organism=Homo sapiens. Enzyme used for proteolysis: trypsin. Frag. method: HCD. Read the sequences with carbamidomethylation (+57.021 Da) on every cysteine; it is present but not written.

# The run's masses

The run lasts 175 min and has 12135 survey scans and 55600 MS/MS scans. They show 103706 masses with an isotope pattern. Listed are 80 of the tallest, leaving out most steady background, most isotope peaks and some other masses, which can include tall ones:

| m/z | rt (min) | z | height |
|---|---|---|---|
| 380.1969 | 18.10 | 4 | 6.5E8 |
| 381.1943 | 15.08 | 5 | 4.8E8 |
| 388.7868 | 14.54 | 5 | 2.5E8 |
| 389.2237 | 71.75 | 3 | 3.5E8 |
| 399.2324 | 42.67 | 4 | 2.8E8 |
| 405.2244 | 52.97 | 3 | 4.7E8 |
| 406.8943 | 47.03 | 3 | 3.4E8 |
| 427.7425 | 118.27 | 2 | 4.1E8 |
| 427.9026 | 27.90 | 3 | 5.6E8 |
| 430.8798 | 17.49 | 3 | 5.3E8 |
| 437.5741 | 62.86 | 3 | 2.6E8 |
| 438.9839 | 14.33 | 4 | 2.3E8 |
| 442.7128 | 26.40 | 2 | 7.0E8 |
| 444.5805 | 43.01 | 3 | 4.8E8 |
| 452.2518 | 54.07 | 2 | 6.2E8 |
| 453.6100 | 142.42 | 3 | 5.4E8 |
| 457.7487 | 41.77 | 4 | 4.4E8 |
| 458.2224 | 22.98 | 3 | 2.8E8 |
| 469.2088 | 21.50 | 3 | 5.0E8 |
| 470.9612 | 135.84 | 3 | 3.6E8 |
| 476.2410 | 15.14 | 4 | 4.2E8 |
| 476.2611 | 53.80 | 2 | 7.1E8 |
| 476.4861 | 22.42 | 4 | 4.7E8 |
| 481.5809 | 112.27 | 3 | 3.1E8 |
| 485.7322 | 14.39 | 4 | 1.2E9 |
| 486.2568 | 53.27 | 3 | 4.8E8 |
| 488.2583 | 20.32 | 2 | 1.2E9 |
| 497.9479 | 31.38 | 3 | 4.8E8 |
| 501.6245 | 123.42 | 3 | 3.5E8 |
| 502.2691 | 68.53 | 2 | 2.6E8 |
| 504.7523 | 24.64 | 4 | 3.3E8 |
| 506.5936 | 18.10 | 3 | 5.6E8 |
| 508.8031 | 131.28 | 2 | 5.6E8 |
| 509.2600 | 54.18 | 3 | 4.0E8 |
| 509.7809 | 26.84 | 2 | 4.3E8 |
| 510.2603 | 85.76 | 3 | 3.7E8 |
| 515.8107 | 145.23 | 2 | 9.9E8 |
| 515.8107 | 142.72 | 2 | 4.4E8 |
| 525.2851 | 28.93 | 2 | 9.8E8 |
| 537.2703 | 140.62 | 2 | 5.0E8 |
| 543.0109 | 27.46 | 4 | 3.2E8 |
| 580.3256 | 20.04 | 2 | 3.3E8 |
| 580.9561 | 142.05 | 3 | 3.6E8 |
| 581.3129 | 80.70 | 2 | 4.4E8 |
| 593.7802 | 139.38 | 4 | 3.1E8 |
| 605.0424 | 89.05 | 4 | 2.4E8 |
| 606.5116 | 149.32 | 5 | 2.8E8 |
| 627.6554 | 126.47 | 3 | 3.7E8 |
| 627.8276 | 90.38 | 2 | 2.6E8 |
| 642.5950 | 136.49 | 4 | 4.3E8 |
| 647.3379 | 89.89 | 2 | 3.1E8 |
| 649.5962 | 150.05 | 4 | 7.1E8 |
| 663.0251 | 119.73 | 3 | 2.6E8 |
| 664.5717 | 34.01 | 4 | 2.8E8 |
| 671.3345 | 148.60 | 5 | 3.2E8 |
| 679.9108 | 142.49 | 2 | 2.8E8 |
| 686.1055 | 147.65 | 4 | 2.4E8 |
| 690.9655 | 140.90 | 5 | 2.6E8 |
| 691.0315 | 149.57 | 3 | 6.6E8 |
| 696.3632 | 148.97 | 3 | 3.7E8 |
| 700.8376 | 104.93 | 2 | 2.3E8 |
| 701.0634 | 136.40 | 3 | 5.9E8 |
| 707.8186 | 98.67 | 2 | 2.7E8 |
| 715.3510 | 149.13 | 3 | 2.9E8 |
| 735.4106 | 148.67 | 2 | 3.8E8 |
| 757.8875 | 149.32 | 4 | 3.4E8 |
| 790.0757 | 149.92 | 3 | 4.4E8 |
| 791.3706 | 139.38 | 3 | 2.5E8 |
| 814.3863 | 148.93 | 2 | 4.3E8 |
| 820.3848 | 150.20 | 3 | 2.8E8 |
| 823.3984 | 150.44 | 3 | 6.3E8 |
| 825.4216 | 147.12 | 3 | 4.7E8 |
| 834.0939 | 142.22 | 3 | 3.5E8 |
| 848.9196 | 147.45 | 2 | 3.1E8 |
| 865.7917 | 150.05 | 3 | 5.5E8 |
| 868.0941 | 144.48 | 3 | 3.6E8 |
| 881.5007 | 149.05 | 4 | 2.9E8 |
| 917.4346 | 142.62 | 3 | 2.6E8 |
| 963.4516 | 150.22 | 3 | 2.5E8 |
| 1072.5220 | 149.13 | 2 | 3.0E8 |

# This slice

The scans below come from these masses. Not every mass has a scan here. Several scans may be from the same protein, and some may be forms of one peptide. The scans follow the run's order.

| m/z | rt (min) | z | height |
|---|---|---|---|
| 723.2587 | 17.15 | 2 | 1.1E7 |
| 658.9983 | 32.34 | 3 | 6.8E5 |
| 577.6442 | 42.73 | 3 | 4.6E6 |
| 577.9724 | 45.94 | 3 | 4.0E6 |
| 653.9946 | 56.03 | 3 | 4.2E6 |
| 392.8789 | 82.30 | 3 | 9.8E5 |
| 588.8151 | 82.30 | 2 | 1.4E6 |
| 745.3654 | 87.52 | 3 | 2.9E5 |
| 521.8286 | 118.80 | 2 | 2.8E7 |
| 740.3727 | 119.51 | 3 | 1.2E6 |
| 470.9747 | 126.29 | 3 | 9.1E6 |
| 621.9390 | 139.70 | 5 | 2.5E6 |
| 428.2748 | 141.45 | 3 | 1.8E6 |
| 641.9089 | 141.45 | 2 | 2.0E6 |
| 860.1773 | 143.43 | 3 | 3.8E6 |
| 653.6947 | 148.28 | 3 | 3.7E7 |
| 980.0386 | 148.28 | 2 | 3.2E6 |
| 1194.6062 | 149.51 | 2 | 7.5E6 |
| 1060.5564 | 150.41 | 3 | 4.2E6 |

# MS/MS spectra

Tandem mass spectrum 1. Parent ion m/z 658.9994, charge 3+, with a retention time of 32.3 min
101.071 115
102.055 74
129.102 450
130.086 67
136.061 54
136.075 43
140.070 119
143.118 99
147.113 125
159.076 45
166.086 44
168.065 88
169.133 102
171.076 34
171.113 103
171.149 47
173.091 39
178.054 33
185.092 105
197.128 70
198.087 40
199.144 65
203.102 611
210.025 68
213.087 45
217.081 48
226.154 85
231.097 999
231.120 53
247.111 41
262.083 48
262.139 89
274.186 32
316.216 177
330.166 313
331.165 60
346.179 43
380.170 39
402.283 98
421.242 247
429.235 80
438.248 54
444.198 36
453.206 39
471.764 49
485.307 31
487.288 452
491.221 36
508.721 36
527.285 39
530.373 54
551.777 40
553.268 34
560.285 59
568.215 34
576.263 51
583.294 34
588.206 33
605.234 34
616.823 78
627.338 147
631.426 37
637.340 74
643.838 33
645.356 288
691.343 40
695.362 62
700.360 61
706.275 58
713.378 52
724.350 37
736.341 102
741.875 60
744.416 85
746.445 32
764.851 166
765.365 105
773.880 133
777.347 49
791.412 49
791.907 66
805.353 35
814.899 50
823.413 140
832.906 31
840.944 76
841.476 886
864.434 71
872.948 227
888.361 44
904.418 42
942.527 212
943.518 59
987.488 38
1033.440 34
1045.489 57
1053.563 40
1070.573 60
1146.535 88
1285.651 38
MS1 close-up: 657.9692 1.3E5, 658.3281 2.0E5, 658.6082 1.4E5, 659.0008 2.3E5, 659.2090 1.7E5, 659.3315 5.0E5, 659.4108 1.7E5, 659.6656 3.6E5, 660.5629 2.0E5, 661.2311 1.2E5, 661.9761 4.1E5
Sequence: TEVVM[Oxidation]NSQQTPVGTPKDK - 0.99
Protein: Paralemmin-1 (PALM, O75781)
Peak annotations: b2 (231.097), y8 (841.476), a2 (203.102), y4 (487.288), y1-H2O (129.102), b3 (330.166), y6 (645.356), y8(2+) (421.242), y16(2+) (872.948), y9 (942.527), y6-H2O (627.338), y15(2+) (823.413), y14(2+) (773.880), y1 (147.113), imm(Q) (101.071), y14-NH3(2+) (765.365), int(PV-CO) (169.133), y2 (262.139), y7 (744.416), int(PK) (226.154), b4 (429.235), y16-CH4SO(2+) (840.944), imm(E) (102.055), y16-NH3(2+) (864.434), int(PV) (197.128), y1-NH3 (130.086), y15-CH4SO(2+) M+1 (791.907), int(VV) (199.144), y13(2+) (700.360), y14-CH4SO(2+) (741.875), y10 (1070.573), b5 (576.263), y15-NH3(2+) (814.899), b7 (777.347), y15-CH4SO(2+) (791.412), y9(2+) (471.764), int(M[Oxidation]N) (262.083), int(VV-CO) (171.149), int(GT) (159.076), b2-H2O (213.087), int(VVM[Oxidation]) (346.179), int(VM[Oxidation]) (247.111), y10-NH3 (1053.563), y10-NH3(2+) (527.285)

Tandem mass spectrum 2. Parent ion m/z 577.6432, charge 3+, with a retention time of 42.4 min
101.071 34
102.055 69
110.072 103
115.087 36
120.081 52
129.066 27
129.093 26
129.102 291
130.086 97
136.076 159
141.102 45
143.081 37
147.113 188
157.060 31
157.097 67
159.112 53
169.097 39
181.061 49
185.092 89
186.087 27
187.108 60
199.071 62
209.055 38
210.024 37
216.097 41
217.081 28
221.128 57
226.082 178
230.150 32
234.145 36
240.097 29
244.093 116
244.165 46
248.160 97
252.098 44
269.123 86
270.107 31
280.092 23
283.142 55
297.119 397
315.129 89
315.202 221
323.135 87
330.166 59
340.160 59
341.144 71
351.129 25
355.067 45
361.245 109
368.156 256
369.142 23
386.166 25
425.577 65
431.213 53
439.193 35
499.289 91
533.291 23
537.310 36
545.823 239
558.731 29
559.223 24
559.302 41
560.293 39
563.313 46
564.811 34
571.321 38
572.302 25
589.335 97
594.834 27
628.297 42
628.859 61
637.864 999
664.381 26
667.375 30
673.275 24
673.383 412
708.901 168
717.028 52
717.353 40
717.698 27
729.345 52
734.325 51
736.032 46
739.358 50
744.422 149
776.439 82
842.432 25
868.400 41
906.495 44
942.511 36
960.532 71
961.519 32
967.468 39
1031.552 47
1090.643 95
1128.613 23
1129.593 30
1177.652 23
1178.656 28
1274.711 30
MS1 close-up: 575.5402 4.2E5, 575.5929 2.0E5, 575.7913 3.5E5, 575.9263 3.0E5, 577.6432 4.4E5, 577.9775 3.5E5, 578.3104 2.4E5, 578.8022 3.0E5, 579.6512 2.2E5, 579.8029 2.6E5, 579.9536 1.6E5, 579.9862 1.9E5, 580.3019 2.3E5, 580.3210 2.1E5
Sequence: ENAAAPSPVRAPAPSPAK - 0.99
Protein: Paralemmin-1 (PALM, O75781)
Peak annotations: y13(2+) (637.864), y14(2+) (673.383), b3-H2O (297.119), y1-H2O (129.102), b4-H2O (368.156), y11(2+) (545.823), y3 (315.202), y1 (147.113), b2-H2O (226.082), y15(2+) (708.901), y16(2+) (744.422), b2 (244.093), y1-NH3 (130.086), y12(2+) (589.335), y11 (1090.643), y5 (499.289), b3 (315.129), int(PS) (185.092), a1 (102.055), int(PS-CO) (157.097), y13-H2O(2+) (628.859), int(AP-CO) (141.102), a2 (216.097), int(AP) (169.097), int(AA) (143.081), int(AA-CO) (115.087), y11-NH3(2+) (537.310), b5-H2O (439.193), y13 (1274.711), y7 (667.375), y12 M+1 (1178.656), int(NA) (186.087), y14-H2O(2+) (664.381), b4 (386.166), b12-H2O(2+) (572.302), b4-NH3 (369.142), y12 (1177.652)

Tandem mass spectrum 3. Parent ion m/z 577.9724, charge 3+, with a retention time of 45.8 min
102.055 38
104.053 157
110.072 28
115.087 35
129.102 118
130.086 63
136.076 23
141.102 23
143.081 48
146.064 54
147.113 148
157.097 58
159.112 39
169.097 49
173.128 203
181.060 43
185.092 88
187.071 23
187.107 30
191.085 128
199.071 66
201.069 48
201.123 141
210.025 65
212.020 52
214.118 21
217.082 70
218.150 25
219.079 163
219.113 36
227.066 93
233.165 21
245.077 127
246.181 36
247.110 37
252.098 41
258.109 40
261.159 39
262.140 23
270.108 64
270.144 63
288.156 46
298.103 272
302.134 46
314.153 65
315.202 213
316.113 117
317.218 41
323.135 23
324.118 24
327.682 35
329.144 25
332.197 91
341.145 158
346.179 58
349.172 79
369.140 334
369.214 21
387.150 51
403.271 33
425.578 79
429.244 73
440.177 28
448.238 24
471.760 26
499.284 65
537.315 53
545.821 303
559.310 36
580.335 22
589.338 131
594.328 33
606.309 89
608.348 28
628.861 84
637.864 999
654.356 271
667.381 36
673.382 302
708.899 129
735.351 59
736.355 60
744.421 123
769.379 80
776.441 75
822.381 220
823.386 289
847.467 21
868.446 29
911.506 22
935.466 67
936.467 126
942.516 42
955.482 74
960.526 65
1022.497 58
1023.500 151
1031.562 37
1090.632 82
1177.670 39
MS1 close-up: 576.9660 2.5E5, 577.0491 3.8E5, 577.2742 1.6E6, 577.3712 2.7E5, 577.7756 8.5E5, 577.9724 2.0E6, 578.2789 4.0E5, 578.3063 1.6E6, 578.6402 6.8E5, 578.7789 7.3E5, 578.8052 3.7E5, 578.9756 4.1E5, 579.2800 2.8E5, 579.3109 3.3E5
Against scan 2, this peptide measures about 0.99 Da heavier. Shared peaks include scan 2's y11, y11(2+), y12, y12(2+), y13(2+), y14(2+), y15(2+) and y16(2+). Moved by the same mass: that scan's b2 to 245.077, b3 to 316.113, b4 to 387.150.
Sequence: EN[Deamidated]AAAPSPVRAPAPSPAK - 0.98
Protein: Paralemmin-1 (PALM, O75781)
Peak annotations: y13(2+) (637.864), b4-H2O (369.140), y11(2+) (545.821), y14(2+) (673.382), b3-H2O (298.103), y3 (315.202), y1 (147.113), y2-NH3 (201.123), y12(2+) (589.338), y15(2+) (708.899), b2 (245.077), y16(2+) (744.421), y1-H2O (129.102), b3 (316.113), b2-H2O (227.066), int(PS) (185.092), y13-H2O(2+) (628.861), y11 (1090.632), a2 (217.082), y5 (499.284), y1-NH3 (130.086), int(PS-CO) (157.097), int(PSPVR) (537.315), b4 (387.150), int(AP) (169.097), int(AA) (143.081), int(N[Deamidated]AA) (258.109), y12 (1177.670), a1 (102.055), y7 (667.381), int(AA-CO) (115.087), int(PSPVRA) (608.348), b5-H2O (440.177), int(N[Deamidated]AAA) (329.144), y2 (218.150), int(N[Deamidated]A) (187.071), int(AP-CO) (141.102), y12-H2O(2+) (580.335), int(AAA) (214.118)

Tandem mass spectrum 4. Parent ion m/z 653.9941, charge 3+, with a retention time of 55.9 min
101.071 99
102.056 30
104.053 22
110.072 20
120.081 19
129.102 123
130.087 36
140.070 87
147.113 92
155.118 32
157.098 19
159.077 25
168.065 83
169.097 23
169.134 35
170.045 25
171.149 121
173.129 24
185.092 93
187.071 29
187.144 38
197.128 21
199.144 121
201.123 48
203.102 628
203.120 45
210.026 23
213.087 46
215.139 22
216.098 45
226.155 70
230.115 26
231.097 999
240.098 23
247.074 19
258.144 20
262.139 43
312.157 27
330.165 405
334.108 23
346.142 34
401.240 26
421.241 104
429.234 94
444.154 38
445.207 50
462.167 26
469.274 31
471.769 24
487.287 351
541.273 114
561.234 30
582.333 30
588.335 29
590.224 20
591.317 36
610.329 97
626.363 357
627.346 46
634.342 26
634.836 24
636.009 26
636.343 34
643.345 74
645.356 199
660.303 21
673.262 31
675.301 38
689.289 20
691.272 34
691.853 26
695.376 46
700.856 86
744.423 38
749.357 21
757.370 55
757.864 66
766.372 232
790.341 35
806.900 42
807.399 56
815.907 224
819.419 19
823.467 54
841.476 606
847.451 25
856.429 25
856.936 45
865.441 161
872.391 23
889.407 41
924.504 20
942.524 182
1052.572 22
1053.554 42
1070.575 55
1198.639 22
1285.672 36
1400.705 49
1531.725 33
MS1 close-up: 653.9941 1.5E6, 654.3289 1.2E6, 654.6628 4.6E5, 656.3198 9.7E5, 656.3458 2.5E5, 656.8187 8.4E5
Against scan 1, the neutral mass is about 15.02 Da lighter. Recurring here: scan 1's y4, y6, y7, y8, y8(2+), y9, y9(2+) and y10. Moved by the same mass, divided by the ion's charge: scan 1's y14(2+) to 766.372, y15(2+) to 815.907, y16(2+) to 865.441.
Sequence: TEVVMN[Deamidated]SQQTPVGTPKDK - 0.99
Protein: Paralemmin-1 (PALM, O75781)
Peak annotations: b2 (231.097), a2 (203.102), y8 (841.476), b3 (330.165), y4 (487.287), y14(2+) (766.372), y15(2+) (815.907), y6 (645.356), y9 (942.524), y16(2+) (865.441), y1-H2O (129.102), int(VV) (199.144), int(VV-CO) (171.149), y8(2+) (421.241), imm(Q) (101.071), b4 (429.234), y1 (147.113), y13(2+) (700.856), y12(2+) (643.345), int(PK) (226.155), y14-NH3(2+) (757.864), y15-NH3(2+) (807.399), y14-H2O(2+) (757.370), y10 (1070.575), y8-H2O (823.467), y13 (1400.705), b2-H2O (213.087), y6-H2O (627.346), int(SQ) (216.098), y16-NH3(2+) (856.936), y2 (262.139), y10-NH3 (1053.554), y15-H2O(2+) (806.900), y7 (744.423), b6 (675.301), y1-NH3 (130.087), y12 (1285.672), int(PV-CO) (169.134), int(VMN[Deamidated]) (346.142), y4-H2O (469.274), imm(E) (102.056), y5 (588.335), b3-H2O (312.157), int(MN[Deamidated]SQ) (462.167), y13-H2O(2+) (691.853), int(QT) (230.115), a4 (401.240), y16-H2O(2+) (856.429), int(GT) (159.077), y9(2+) (471.769), int(MN[Deamidated]S) (334.108), y11 (1198.639), imm(M) (104.053), y10-H2O (1052.572), int(PV) (197.128), int(VGT) (258.144), int(MN[Deamidated]) (247.074), int(VG) (157.098)

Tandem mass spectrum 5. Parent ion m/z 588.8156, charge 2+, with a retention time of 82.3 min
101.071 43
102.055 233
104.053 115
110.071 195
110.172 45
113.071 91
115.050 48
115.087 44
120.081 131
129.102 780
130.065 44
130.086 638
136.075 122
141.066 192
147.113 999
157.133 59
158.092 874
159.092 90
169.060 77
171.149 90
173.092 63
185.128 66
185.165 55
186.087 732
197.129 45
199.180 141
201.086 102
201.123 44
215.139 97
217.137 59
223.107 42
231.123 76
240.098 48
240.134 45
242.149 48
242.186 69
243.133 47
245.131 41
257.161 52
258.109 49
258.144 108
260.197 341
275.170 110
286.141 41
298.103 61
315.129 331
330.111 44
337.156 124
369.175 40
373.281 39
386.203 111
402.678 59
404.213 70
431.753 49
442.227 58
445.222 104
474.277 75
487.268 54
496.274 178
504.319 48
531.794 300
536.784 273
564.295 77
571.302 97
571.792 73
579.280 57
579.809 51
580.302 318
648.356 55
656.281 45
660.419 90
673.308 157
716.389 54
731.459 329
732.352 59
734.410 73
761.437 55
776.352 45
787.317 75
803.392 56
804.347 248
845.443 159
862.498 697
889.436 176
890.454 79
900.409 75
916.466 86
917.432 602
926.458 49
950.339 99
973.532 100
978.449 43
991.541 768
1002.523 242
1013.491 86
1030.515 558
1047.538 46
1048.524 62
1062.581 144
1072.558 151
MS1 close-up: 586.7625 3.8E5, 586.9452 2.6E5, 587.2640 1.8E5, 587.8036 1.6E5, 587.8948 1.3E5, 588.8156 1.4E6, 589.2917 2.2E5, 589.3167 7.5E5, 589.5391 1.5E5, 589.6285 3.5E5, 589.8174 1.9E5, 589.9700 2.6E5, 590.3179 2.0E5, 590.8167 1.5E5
Sequence: NAEMARMLLK - 0.99
Protein: 85/88 kDa calcium-independent phospholipase A2 (PLA2G6, O60733)
Peak annotations: y1 (147.113), a2 (158.092), y1-H2O (129.102), y8 (991.541), b2 (186.087), y7 (862.498), y1-NH3 (130.086), b8 (917.432), b9 (1030.515), y2 (260.197), b3 (315.129), y6 (731.459), parent-NH3(2+) (580.302), y9(2+) (531.794), b7 (804.347), a9 (1002.523), imm(E) (102.055), y8(2+) (496.274), a8 (889.436), b6 (673.308), y9 (1062.581), b6(2+) (337.156), imm(M) (104.053), int(AE) (201.086), y8-H2O (973.532), y5 (660.419), b9-NH3 (1013.491), b2-NH3 (169.060), b8-NH3 (900.409), b7-NH3 (787.317), y2-H2O (242.186), int(AE-CO) (173.092), b3-NH3 (298.103), b7(2+) (402.678), int(ML-CO) (217.137), y8-H2O(2+) (487.268), parent-H2O(2+) (579.809), y7(2+) (431.753), y4 (504.319), a7 (776.352), b6-NH3 (656.281), int(ML) (245.131), y3 (373.281)

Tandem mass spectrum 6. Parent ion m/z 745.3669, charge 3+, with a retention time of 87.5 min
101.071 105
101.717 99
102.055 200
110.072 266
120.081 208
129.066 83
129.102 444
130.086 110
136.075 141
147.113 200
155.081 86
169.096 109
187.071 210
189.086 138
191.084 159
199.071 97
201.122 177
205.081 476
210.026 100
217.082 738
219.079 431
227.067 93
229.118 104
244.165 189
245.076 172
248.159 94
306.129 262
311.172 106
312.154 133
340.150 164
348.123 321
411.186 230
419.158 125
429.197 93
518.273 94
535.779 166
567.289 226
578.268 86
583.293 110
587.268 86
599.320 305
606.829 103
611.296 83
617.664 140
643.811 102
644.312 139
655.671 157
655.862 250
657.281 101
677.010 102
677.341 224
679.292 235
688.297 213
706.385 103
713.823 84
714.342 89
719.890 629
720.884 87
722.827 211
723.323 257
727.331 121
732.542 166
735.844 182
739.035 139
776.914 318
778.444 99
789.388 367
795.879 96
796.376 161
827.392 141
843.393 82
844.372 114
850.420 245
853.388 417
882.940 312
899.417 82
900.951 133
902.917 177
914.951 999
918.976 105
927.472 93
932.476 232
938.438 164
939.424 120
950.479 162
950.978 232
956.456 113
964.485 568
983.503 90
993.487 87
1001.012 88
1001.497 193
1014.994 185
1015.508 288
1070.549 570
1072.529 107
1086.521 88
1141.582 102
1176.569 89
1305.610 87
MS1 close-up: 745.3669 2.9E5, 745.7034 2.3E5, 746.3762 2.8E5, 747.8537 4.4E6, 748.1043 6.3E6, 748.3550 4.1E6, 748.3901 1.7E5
Sequence: AAARDVTLENRLQNM[Oxidation]EVTDA with an M+1 precursor - 0.99
Protein: Serine--tRNA ligase, cytoplasmic (SARS1, P49591)
Peak annotations: b16(2+) (914.951), b13(2+) (719.890), b17(2+) (964.485), y2 (205.081), b14(2+) (776.914), b11(2+) (599.320), y3 (306.129), b12(2+) (655.862), b6-NH3 (567.289), y2-H2O (187.071), imm(E) (102.055), parent-H2O(3+) (739.035), b19(2+) (1072.529), imm(Q) (101.071)

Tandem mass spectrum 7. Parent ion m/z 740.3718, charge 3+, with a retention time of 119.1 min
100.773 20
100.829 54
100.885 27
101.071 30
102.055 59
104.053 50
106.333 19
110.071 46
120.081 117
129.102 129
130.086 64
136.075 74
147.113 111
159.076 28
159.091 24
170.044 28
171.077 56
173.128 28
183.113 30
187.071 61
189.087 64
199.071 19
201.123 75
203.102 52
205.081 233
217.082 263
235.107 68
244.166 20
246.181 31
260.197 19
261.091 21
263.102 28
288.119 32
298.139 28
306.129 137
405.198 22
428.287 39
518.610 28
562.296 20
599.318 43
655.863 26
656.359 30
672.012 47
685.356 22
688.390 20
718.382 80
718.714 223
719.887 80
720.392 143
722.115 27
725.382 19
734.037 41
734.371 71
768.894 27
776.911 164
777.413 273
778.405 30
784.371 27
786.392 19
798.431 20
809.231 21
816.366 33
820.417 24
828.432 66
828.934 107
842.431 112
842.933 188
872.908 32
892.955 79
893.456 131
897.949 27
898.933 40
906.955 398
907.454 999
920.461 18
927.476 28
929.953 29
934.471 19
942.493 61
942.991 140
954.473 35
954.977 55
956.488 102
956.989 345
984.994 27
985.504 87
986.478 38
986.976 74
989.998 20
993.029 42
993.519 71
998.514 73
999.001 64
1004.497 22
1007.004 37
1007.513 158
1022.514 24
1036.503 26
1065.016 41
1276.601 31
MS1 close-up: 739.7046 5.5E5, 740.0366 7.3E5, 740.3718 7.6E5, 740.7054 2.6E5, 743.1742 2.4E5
Sequence: AAARDVTLENRLQNMEVTDA with an M+2 precursor - 0.99
Protein: Serine--tRNA ligase, cytoplasmic (SARS1, P49591)
Peak annotations: b16(2+) M+1 (907.454), b16(2+) (906.955), b17(2+) M+1 (956.989), b14(2+) M+1 (777.413), y2 (205.081), b15(2+) M+1 (842.933), b14(2+) (776.911), b18(2+) M+1 (1007.513), b13(2+) M+1 (720.392), y3 (306.129), b15(2+) (842.431), b17(2+) (956.488), b13(2+) (719.887), b18-NH3(2+) (998.514), parent-NH3(3+) M+1 (734.371), y2-H2O (187.071), imm(E) (102.055), imm(M) (104.053), b11(2+) (599.318), y19-NH3(2+) (1065.016), parent-NH3(3+) (734.037), b18(2+) (1007.004), y3-H2O (288.119), imm(Q) (101.071), b12(2+) M+1 (656.359), b9 (927.476), b16-H2O(2+) (897.949), b12(2+) (655.863), b7 (685.356), y4 (405.198), b8 (798.431)

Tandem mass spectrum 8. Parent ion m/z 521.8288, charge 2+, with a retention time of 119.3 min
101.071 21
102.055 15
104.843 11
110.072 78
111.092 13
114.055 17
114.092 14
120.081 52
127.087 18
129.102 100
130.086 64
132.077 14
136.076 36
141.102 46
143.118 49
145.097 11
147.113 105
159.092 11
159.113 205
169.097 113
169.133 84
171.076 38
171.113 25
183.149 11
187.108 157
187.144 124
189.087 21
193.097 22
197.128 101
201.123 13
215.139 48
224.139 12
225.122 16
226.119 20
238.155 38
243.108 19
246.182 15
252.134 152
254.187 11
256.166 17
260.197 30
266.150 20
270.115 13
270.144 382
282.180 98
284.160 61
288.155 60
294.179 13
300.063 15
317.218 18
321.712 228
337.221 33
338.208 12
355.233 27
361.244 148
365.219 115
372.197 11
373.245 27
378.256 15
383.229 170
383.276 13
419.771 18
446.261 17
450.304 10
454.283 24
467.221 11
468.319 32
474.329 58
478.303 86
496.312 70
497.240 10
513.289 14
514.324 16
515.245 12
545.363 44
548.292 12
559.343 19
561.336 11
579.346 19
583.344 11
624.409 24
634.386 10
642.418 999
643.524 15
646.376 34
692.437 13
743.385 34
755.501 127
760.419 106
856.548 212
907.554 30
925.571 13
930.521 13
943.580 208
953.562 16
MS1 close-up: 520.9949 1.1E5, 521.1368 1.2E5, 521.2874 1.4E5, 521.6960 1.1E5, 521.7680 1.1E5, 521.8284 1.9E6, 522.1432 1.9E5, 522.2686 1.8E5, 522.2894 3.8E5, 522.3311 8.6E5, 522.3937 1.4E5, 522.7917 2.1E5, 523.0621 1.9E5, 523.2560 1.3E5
Sequence: VSTLPAITLK - 0.99
Protein: Cathepsin D (CTSD, P07339)
Peak annotations: y6 (642.418), b3-H2O (270.144), y6(2+) (321.712), y8 (856.548), y9 (943.580), a2 (159.113), b4-H2O (383.229), b2 (187.108), y3 (361.244), y7 (755.501), int(TL-CO) (187.144), b2-H2O (169.097), y1 (147.113), int(TL-H2O) (197.128), y1-H2O (129.102), int(LPA) (282.180), int(PAITL) (496.312), y1-NH3 (130.086), b3 (288.155), y4 (474.329), int(TL) (215.139), y5 (545.363), int(ST-H2O) (171.076), y2 (260.197), y6-H2O (624.409), int(ST) (189.087), y8-H2O(2+) (419.771), y7(2+) (378.256), y9-H2O (925.571)

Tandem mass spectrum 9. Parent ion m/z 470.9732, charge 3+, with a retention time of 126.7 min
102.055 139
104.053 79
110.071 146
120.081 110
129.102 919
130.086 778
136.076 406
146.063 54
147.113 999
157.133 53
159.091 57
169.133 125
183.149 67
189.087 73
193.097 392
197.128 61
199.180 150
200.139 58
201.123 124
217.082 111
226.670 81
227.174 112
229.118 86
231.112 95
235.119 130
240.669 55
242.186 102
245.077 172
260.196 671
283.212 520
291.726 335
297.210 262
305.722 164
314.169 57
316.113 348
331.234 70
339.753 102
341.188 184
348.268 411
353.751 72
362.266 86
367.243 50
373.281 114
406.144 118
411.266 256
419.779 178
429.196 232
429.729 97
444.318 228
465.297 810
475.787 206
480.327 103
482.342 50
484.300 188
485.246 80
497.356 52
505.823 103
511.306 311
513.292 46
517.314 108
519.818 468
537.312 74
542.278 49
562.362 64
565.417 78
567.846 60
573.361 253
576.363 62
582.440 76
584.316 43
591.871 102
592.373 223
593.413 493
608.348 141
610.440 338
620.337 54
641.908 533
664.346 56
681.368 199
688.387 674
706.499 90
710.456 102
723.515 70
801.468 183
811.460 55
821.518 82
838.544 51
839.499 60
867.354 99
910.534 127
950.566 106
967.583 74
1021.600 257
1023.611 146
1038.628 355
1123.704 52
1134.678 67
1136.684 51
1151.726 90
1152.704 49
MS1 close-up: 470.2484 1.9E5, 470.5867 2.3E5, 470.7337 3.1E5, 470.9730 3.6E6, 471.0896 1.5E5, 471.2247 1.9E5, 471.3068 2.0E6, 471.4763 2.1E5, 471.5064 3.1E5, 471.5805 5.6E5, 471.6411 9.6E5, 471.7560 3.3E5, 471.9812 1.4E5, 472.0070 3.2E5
Sequence: KVRLLIDEAILK - 0.99
Protein: Serine--tRNA ligase, cytoplasmic (SARS1, P49591)
Peak annotations: y1 (147.113), y1-H2O (129.102), parent-NH3(3+) (465.297), y1-NH3 (130.086), y6 (688.387), y2 (260.196), y11(2+) (641.908), b5-NH3 (593.413), b9(2+) (519.818), b9 (1038.628), int(DEA) (316.113), b5 (610.440), b9-NH3(2+) (511.306), b5-NH3(2+) (297.210), b9-NH3 (1021.600), b7-NH3(2+) (411.266), y5 (573.361), int(IDEA) (429.196), y4 (444.318), y10(2+) (592.373), b8-NH3(2+) (475.787), b8(2+) (484.300), y7 (801.468), b7(2+) (419.779), int(DE) (245.077), b5(2+) (305.722), int(LL-CO) (199.180), imm(E) (102.055), int(ID-CO) (201.123), y3 (373.281), int(LL) (227.174), int(DE-CO) (217.082), b8-NH3 (950.566), b4-NH3 (480.327), y2-H2O (242.186), b6-NH3 (706.499), int(ID) (229.118), b6(2+) (362.266), b7-NH3 (821.518), b8 (967.583), b6-NH3(2+) (353.751), b10-NH3 (1134.678), b10(2+) (576.363), b10-NH3(2+) (567.846), int(EAI) (314.169), b4-NH3(2+) (240.669), b4 (497.356), b7 (838.544), b3-NH3 (367.243), int(VRLL) (482.342)

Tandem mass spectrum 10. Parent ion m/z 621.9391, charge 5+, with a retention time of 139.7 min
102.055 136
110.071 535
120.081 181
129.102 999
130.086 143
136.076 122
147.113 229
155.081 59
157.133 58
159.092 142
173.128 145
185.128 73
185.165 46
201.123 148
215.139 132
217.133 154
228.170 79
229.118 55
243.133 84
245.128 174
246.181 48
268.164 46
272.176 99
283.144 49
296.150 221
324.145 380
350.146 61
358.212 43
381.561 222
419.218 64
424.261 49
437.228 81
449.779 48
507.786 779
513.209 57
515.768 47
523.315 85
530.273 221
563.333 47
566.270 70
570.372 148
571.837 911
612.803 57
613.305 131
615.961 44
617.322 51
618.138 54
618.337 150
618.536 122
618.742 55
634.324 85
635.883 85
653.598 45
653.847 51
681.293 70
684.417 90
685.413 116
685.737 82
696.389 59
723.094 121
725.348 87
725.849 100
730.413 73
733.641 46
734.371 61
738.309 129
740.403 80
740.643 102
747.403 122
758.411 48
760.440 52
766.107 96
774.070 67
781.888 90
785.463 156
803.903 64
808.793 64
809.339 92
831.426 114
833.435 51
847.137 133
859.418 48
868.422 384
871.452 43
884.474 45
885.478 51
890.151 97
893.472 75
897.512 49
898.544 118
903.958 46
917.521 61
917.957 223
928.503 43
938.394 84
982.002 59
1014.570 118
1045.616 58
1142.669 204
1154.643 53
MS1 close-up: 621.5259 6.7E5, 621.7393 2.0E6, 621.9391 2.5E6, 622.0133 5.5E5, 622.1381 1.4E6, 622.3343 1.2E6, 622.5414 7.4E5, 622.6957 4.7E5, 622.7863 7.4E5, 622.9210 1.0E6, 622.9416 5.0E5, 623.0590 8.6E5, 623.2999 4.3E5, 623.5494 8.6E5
Sequence: HWLEN[Deamidated]GAEIQRTGLEVKPFITNPRAVK with an M+1 precursor - 0.90
Protein: Aspartoacylase (ASPA, P45381)
Peak annotations: y1-H2O (129.102), y10(2+) (571.837), imm(H) (110.071), b15(2+) (868.422), b2 (324.145), y1 (147.113), b16(2+) (917.957), y10(3+) (381.561), a2 (296.150), y10 (1142.669), imm(F) (120.081), int(PF) (245.128), y7 (785.463), int(PF-CO) (217.133), parent-NH3(5+) (618.337), int(EV-CO) (201.123), y5 (570.372), y1-NH3 (130.086), imm(W) (159.092), imm(E) (102.055), y23(3+) (847.137), int(IT) (215.139), parent-NH3(5+) M+1 (618.536), y19(3+) (723.094), y8 (898.544), y12(2+) (685.413), y24(3+) (890.151), y20(3+) (766.107), y6 (684.417), y9(2+) (523.315), y11(2+) (635.883), b8 (938.394), int(LE) (243.133), b3 (437.228), y2-H2O (228.170), b5 (681.293), b4 (566.270), b20(3+) (774.070), b3-H2O (419.218), y22(3+) (808.793), b14(2+) (803.903), b17(2+) (982.002), y9 (1045.616), int(EV) (229.118), parent-NH3(5+) M+2 (618.742), parent-H2O(5+) (618.138), y11(3+) (424.261), y8(2+) (449.779), b15-H2O(2+) (859.418), y2 (246.181), int(PFI) (358.212)

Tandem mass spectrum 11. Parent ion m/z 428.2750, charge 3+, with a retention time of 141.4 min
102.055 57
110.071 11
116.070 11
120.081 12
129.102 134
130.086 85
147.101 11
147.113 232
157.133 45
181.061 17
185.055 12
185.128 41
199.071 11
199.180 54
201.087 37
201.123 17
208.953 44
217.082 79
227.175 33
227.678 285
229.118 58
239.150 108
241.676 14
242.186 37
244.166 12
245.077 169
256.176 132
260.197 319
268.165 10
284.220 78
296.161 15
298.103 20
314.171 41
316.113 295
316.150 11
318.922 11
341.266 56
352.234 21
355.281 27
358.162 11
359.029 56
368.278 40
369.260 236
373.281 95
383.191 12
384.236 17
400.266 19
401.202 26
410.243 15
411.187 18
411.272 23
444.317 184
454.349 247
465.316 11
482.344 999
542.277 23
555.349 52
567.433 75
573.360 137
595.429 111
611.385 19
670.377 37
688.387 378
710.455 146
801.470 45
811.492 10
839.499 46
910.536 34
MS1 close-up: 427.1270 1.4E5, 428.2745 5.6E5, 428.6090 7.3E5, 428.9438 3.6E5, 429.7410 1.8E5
Compared with scan 9, this peptide measures about 128.09 Da lighter. Recurring here: scan 9's y1, y2, y3, y4, y5, y6 and y7. Shifted by that mass, divided by the ion's charge: scan 9's b4 to 369.260 (b3 here), b5 to 482.344 (b4 here), b5(2+) to 241.676 (b4(2+) here), b7 to 710.455 (b6 here), b8 to 839.499 (b7 here).
Sequence: VRLLIDEAILK - 0.99
Protein: Serine--tRNA ligase, cytoplasmic (SARS1, P49591)
Peak annotations: b4 (482.344), y6 (688.387), y2 (260.197), int(DEA) (316.113), a4 (454.349), b3 (369.260), y1 (147.113), y4 (444.317), int(DE) (245.077), b6 (710.455), y5 (573.360), y1-H2O (129.102), b2 (256.176), b5 (595.429), b2-NH3 (239.150), y3 (373.281), y1-NH3 (130.086), int(DE-CO) (217.082), a5 (567.433), int(ID) (229.118), imm(E) (102.055), a3 (341.266), int(LL-CO) (199.180), y5-H2O (555.349), b7 (839.499), y7 (801.470), int(AI-CO) (157.133), int(EAI) (314.171), int(AI) (185.128), y2-H2O (242.186), y6-H2O (670.377), int(EA) (201.087), b8 (910.536), int(LL) (227.175), b3-NH3 (352.234), int(DEA-H2O) (298.103), int(ID-CO) (201.123), int(EAI-H2O) (296.161), b4(2+) (241.676), int(IDE) (358.162), b4-NH3 (465.316)

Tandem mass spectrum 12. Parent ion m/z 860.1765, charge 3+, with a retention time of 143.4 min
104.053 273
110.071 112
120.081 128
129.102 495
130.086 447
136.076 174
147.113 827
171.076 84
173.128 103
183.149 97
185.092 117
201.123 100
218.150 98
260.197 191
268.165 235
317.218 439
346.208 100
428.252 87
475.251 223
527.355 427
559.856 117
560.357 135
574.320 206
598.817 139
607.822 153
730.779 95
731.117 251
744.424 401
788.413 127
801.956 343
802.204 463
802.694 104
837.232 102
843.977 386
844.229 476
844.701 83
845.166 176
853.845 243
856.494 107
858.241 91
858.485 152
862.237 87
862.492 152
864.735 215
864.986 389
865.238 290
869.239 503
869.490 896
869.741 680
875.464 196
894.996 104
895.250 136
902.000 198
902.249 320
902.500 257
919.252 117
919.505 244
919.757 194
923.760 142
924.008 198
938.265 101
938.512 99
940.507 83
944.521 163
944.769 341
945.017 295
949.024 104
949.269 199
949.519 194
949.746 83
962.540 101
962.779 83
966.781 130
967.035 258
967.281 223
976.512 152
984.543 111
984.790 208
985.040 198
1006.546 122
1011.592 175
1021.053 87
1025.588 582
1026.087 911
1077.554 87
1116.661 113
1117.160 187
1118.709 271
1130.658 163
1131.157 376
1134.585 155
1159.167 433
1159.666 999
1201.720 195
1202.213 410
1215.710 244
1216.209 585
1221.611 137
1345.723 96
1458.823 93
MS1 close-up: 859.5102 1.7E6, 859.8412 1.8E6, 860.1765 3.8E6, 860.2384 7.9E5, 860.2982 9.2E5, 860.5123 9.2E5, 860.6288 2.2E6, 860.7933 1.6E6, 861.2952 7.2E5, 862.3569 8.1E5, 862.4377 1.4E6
Sequence: VTGETRVLSSTTLLPRQPLPLGIK with an M+2 precursor - 0.90
Protein: Paralemmin-1 (PALM, O75781)
Peak annotations: b22(2+) M+1 (1159.666), b19(2+) M+1 (1026.087), y1 (147.113), b23(2+) M+1 (1216.209), b19(2+) (1025.588), y1-H2O (129.102), y1-NH3 (130.086), y3 (317.218), b22(2+) (1159.167), y5 (527.355), b21(2+) M+1 (1131.157), y10 (1118.709), b23(2+) (1215.710), parent-NH3(3+) (853.845), int(PLG) (268.165), y2 (260.197), b21(2+) (1130.658), b12-H2O(2+) (607.822), y10(2+) M+1 (560.357), y10(2+) (559.856), b8 (856.494), a2 (173.128), b2 (201.123), b13 (1345.723), b14 (1458.823)

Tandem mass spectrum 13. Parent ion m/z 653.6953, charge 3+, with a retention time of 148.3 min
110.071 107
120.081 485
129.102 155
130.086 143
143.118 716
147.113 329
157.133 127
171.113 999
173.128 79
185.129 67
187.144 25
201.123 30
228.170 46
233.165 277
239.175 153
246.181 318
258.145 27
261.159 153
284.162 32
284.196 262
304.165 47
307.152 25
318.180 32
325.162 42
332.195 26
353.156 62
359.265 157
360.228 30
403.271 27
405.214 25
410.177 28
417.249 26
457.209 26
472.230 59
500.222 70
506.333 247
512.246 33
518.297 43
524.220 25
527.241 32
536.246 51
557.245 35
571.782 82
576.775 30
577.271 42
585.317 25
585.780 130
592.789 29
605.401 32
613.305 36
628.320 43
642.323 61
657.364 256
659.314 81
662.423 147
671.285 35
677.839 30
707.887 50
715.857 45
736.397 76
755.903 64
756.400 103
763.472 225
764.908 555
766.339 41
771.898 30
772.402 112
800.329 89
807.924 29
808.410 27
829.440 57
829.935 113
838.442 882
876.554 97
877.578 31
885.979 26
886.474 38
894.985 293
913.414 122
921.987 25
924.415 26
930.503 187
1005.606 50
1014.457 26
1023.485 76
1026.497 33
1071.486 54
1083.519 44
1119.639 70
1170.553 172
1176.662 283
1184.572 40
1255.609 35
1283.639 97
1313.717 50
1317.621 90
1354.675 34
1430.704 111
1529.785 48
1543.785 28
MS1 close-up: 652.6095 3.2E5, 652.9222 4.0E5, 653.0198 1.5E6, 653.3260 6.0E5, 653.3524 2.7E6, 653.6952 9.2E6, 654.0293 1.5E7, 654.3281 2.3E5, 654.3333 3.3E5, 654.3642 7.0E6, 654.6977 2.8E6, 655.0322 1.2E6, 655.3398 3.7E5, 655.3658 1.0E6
Sequence: VAIFGGTHGNELTGVFLVK - 0.99
Protein: Aspartoacylase (ASPA, P45381)
Peak annotations: b2 (171.113), y16(2+) (838.442), a2 (143.118), y15(2+) (764.908), imm(F) (120.081), y1 (147.113), y2 (246.181), y17(2+) (894.985), y11 (1176.662), int(IF-CO) (233.165), b3 (284.196), y12(2+) (657.364), y4 (506.333), y7 (763.472), y18(2+) (930.503), y3 (359.265), y1-H2O (129.102), int(IF) (261.159), y6 (662.423), y1-NH3 (130.086), int(AI-CO) (157.133), y16-NH3(2+) (829.935), imm(H) (110.071), y15-NH3(2+) (756.400), y8 (876.554), y14(2+) (736.397), y10 (1119.639), int(AI) (185.129), y15-H2O(2+) (755.903), int(GGTH) (353.156), y16-H2O(2+) (829.440), y9 (1005.606), y13(2+) (707.887), y12 (1313.717), int(GVF) (304.165), y2-H2O (228.170), b11 (1083.519), y17-NH3(2+) (886.474), b14 (1354.675), int(IFG) (318.180), y5 (605.401), int(VFL) (360.228), b14(2+) (677.839), int(THGN) (410.177), int(TGV) (258.145), y17-H2O(2+) (885.979), int(AIF) (332.195), int(GVFL) (417.249), int(TGVF) (405.214), y18-NH3(2+) (921.987)

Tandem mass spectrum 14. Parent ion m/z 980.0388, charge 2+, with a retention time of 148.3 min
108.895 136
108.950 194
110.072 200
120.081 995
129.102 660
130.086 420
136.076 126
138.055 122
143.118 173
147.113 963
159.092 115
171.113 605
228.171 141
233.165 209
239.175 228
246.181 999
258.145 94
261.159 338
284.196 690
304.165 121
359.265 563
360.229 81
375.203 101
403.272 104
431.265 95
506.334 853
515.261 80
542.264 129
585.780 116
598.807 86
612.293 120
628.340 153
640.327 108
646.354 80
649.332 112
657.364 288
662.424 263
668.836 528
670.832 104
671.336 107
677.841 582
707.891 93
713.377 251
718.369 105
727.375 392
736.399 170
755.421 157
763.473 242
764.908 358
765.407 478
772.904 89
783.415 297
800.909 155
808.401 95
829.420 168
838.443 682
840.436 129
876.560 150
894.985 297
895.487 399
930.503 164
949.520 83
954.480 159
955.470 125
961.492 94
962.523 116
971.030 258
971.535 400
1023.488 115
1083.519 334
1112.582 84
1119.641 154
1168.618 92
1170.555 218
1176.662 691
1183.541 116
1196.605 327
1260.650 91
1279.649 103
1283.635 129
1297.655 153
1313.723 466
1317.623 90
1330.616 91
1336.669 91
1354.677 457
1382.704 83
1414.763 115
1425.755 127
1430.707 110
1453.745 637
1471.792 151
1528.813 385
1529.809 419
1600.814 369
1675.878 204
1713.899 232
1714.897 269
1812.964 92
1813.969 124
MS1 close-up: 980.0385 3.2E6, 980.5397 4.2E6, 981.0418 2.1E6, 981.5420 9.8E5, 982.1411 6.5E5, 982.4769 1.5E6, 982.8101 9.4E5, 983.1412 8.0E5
The same neutral mass as scan 13, in a different charge state and at about the same time. Recurring here: scan 13's y12, y12(2+), y13(2+), y14(2+), y15(2+), y16(2+), y17(2+) and y18(2+).
Sequence: VAIFGGTHGNELTGVFLVK - 0.99
Protein: Aspartoacylase (ASPA, P45381)
Peak annotations: y2 (246.181), imm(F) (120.081), y1 (147.113), y4 (506.334), y11 (1176.662), b3 (284.196), y16(2+) (838.443), y1-H2O (129.102), b15 (1453.745), b2 (171.113), b14(2+) (677.841), y3 (359.265), b14-H2O(2+) (668.836), b8-H2O (765.407), y12 (1313.723), b14 (1354.677), y1-NH3 (130.086), y15 M+1 (1529.809), parent-H2O(2+) M+1 (971.535), y17(2+) M+1 (895.487), b15(2+) (727.375), y15 (1528.813), b16 (1600.814), y15(2+) (764.908), int(IF) (261.159), b11 (1083.519), b12 (1196.605), b8 (783.415), y17(2+) (894.985), y12(2+) (657.364), b17 M+1 (1714.897), y6 (662.424), parent-H2O(2+) (971.030), y7 (763.473), b17 (1713.899), int(IF-CO) (233.165), y16 (1675.878), imm(H) (110.072), a2 (143.118), y14(2+) (736.399), y18(2+) (930.503), b10 (954.480), a8 (755.421), b16(2+) (800.909), y10 (1119.641), b7-H2O (628.340), b13 (1297.655), y14 (1471.792), y8 (876.560), y2-H2O (228.171), b9 (840.436), b11(2+) (542.264), a15 (1425.755), b18 M+1 (1813.969), int(GVF) (304.165), y13 (1414.763), b13(2+) (649.332), b13-H2O(2+) (640.327), b15-H2O(2+) (718.369), a4 (403.272), b13-H2O (1279.649), int(IFGG) (375.203), b4 (431.265), int(TGV) (258.145), y13(2+) (707.891), b18 (1812.964), a12 (1168.618), b14-H2O (1336.669), b12(2+) (598.807), int(VFL) (360.229), b7 (646.354)

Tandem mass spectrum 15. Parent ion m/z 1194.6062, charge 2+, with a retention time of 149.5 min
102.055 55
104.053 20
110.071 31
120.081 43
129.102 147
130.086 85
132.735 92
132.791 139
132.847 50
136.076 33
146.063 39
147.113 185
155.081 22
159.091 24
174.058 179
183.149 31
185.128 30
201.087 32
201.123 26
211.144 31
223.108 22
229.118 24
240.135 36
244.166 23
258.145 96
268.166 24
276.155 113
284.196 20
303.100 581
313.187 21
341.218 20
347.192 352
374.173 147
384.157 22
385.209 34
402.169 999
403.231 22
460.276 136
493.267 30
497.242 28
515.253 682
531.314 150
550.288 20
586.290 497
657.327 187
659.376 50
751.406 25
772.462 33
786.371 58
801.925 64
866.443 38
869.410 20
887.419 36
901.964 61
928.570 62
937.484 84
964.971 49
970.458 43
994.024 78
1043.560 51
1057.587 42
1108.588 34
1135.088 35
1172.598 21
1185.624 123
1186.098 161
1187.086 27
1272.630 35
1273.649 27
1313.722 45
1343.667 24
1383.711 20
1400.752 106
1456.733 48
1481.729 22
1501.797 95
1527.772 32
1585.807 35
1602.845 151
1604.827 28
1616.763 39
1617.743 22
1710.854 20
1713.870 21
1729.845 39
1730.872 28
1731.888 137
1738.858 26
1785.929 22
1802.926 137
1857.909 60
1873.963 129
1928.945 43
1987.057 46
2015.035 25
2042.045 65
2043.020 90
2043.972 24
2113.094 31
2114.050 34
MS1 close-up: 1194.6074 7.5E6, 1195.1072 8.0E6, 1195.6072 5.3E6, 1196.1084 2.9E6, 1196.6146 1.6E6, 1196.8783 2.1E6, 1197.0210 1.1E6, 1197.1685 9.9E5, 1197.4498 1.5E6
Sequence: [Acetyl]-MEVLAAETTSQQERLQAIAEK - 0.99
Protein: Paralemmin-1 (PALM, O75781)
Peak annotations: b3 (402.169), b4 (515.253), b2 (303.100), b5 (586.290), y3 (347.192), b6 (657.327), y1 (147.113), b1 (174.058), parent-NH3(2+) (1186.098), y14 (1602.845), y5 (531.314), y1-H2O (129.102), a3 (374.173), y15 (1731.888), y16 (1802.926), y4 (460.276), y17 (1873.963), y2 (276.155), y12 (1400.752), y2-H2O (258.145), y13 (1501.797), y1-NH3 (130.086), y17(2+) (937.484), y18(2+) (994.024), y14(2+) (801.925), y16(2+) (901.964), b16 (1857.909), b7 (786.371), imm(E) (102.055), y19(2+) (1043.560), y6 (659.376), b17(2+) (964.971), y18 (1987.057), y11 (1313.722), b9-H2O (970.458), b17 (1928.945), a1 (146.063), b14 (1616.763), b15 (1729.845), y15(2+) (866.443), b8 (887.419), y14-NH3 (1585.807), int(LAAE) (385.209), y7 (772.462), int(AE) (201.087), int(LA) (185.128), b4-H2O (497.242), int(EV-CO) (201.123), y13(2+) (751.406), int(EV) (229.118), b3-H2O (384.157), y15-H2O (1713.870), int(LQA) (313.187), b8-H2O (869.410), y12-NH3 (1383.711), int(VLA) (284.196), imm(M) (104.053)

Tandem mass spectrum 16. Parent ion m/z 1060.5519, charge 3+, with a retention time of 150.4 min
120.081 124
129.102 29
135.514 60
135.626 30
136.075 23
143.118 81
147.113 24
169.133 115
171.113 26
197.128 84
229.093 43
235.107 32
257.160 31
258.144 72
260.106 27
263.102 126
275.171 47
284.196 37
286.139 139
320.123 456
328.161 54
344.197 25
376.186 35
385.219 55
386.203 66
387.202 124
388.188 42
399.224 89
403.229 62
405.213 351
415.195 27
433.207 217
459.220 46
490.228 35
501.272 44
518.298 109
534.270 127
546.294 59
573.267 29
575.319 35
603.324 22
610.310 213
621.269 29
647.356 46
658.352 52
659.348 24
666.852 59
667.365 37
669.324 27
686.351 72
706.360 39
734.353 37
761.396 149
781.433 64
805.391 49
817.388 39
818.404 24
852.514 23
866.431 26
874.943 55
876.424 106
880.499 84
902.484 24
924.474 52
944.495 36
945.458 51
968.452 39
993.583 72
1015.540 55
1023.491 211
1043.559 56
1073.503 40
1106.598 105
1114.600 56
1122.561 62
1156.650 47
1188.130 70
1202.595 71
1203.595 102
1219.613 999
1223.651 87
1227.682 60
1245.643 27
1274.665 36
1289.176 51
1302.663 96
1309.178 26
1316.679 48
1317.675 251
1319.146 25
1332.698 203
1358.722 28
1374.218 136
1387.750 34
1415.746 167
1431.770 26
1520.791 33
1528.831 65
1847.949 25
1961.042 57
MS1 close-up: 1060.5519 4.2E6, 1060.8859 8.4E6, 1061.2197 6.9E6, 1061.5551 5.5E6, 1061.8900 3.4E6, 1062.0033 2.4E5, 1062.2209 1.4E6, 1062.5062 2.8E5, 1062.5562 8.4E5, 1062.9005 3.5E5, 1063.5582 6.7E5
Sequence: FDGILGMAYPRISVNNVLPVFDNLMQQK - 0.99
Protein: Cathepsin D (CTSD, P07339)
Peak annotations: y10 (1219.613), b3 (320.123), a4 (405.213), y23(2+) (1317.675), b4 (433.207), y10(2+) (610.310), y8 (1023.491), y11 (1332.698), y6 (761.396), int(DGI) (286.139), y24(2+) (1374.218), y4 (534.270), b2 (263.102), imm(F) (120.081), int(PV-CO) (169.133), a5 (518.298), y7 (876.424), y19(2+) (1106.598), b11-H2O (1203.595), int(DGIL) (399.224), y21(2+) (1223.651), int(PV) (197.128), int(GI-CO) (143.118), y2-NH3 (258.144), int(PVFDNL) (686.351), y10-NH3 (1202.595), y20(2+) (1188.130), y3-NH3 (386.203), y3 (403.229), y9 (1122.561), b5 (546.294), y11(2+) (666.852), b18 (1961.042), y3-H2O (385.219), b16(2+) (874.943), int(VNN) (328.161), b17(2+) (924.474), y22(2+) (1289.176), b8 (805.391), b12-H2O (1316.679), y2 (275.171), int(PVFD) (459.220), y5 (647.356), int(NN) (229.093), a7 (706.360), b9 (968.452), b7 (734.353), int(GIL) (284.196), int(FDNL) (490.228), b14 (1520.791), a2 (235.107), y2-H2O (257.160), y1-H2O (129.102), int(PVFDN) (573.267), int(MQ) (260.106), b4-H2O (415.195), int(GI) (171.113), y12 (1431.770), b16-NH3(2+) (866.431), int(PVF) (344.197), b17 (1847.949), y1 (147.113), imm(Y) (136.075)

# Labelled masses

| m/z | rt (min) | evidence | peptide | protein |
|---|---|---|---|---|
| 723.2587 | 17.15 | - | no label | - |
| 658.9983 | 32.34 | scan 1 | TEVVM[Oxidation]NSQQTPVGTPKDK | PALM |
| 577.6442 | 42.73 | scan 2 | ENAAAPSPVRAPAPSPAK | PALM |
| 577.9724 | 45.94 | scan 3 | EN[Deamidated]AAAPSPVRAPAPSPAK | PALM |
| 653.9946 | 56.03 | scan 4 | TEVVMN[Deamidated]SQQTPVGTPKDK | PALM |
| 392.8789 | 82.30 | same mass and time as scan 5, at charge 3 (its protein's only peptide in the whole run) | NAEMARMLLK | PLA2G6 (rests on one peptide) |
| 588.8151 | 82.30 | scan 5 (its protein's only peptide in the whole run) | NAEMARMLLK | PLA2G6 (rests on one peptide) |
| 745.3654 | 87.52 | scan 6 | AAARDVTLENRLQNM[Oxidation]EVTDA with an M+1 precursor | SARS1 |
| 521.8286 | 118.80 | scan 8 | VSTLPAITLK | CTSD |
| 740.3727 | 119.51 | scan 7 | AAARDVTLENRLQNMEVTDA with an M+2 precursor | SARS1 |
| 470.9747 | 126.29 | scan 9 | KVRLLIDEAILK | SARS1 |
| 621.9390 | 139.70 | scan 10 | HWLEN[Deamidated]GAEIQRTGLEVKPFITNPRAVK with an M+1 precursor | ASPA |
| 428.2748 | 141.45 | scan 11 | VRLLIDEAILK | SARS1 |
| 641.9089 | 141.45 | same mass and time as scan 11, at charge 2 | VRLLIDEAILK | SARS1 |
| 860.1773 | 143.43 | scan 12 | VTGETRVLSSTTLLPRQPLPLGIK with an M+2 precursor | PALM |
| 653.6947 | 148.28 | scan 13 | VAIFGGTHGNELTGVFLVK | ASPA |
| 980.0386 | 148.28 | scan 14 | VAIFGGTHGNELTGVFLVK | ASPA |
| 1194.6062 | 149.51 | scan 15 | [Acetyl]-MEVLAAETTSQQERLQAIAEK | PALM |
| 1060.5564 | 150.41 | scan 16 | FDGILGMAYPRISVNNVLPVFDNLMQQK | CTSD |

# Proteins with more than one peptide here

- Scans 1, 2, 3, 4, 12 and 15: 4 peptides of Paralemmin-1 (PALM, O75781). These scans cover residues 1-21, 110-127, 132-149 and 181-204 of its 387 residues.
- Scans 6, 7, 9 and 11: 3 peptides of Serine--tRNA ligase, cytoplasmic (SARS1, P49591). These scans cover residues 105-116 and 495-514 of its 514 residues.
- Scans 8 and 16: 2 peptides of Cathepsin D (CTSD, P07339). These scans cover residues 195-222 and 332-341 of its 412 residues.
- Scans 10, 13 and 14: 2 peptides of Aspartoacylase (ASPA, P45381). These scans cover residues 14-59 of its 313 residues.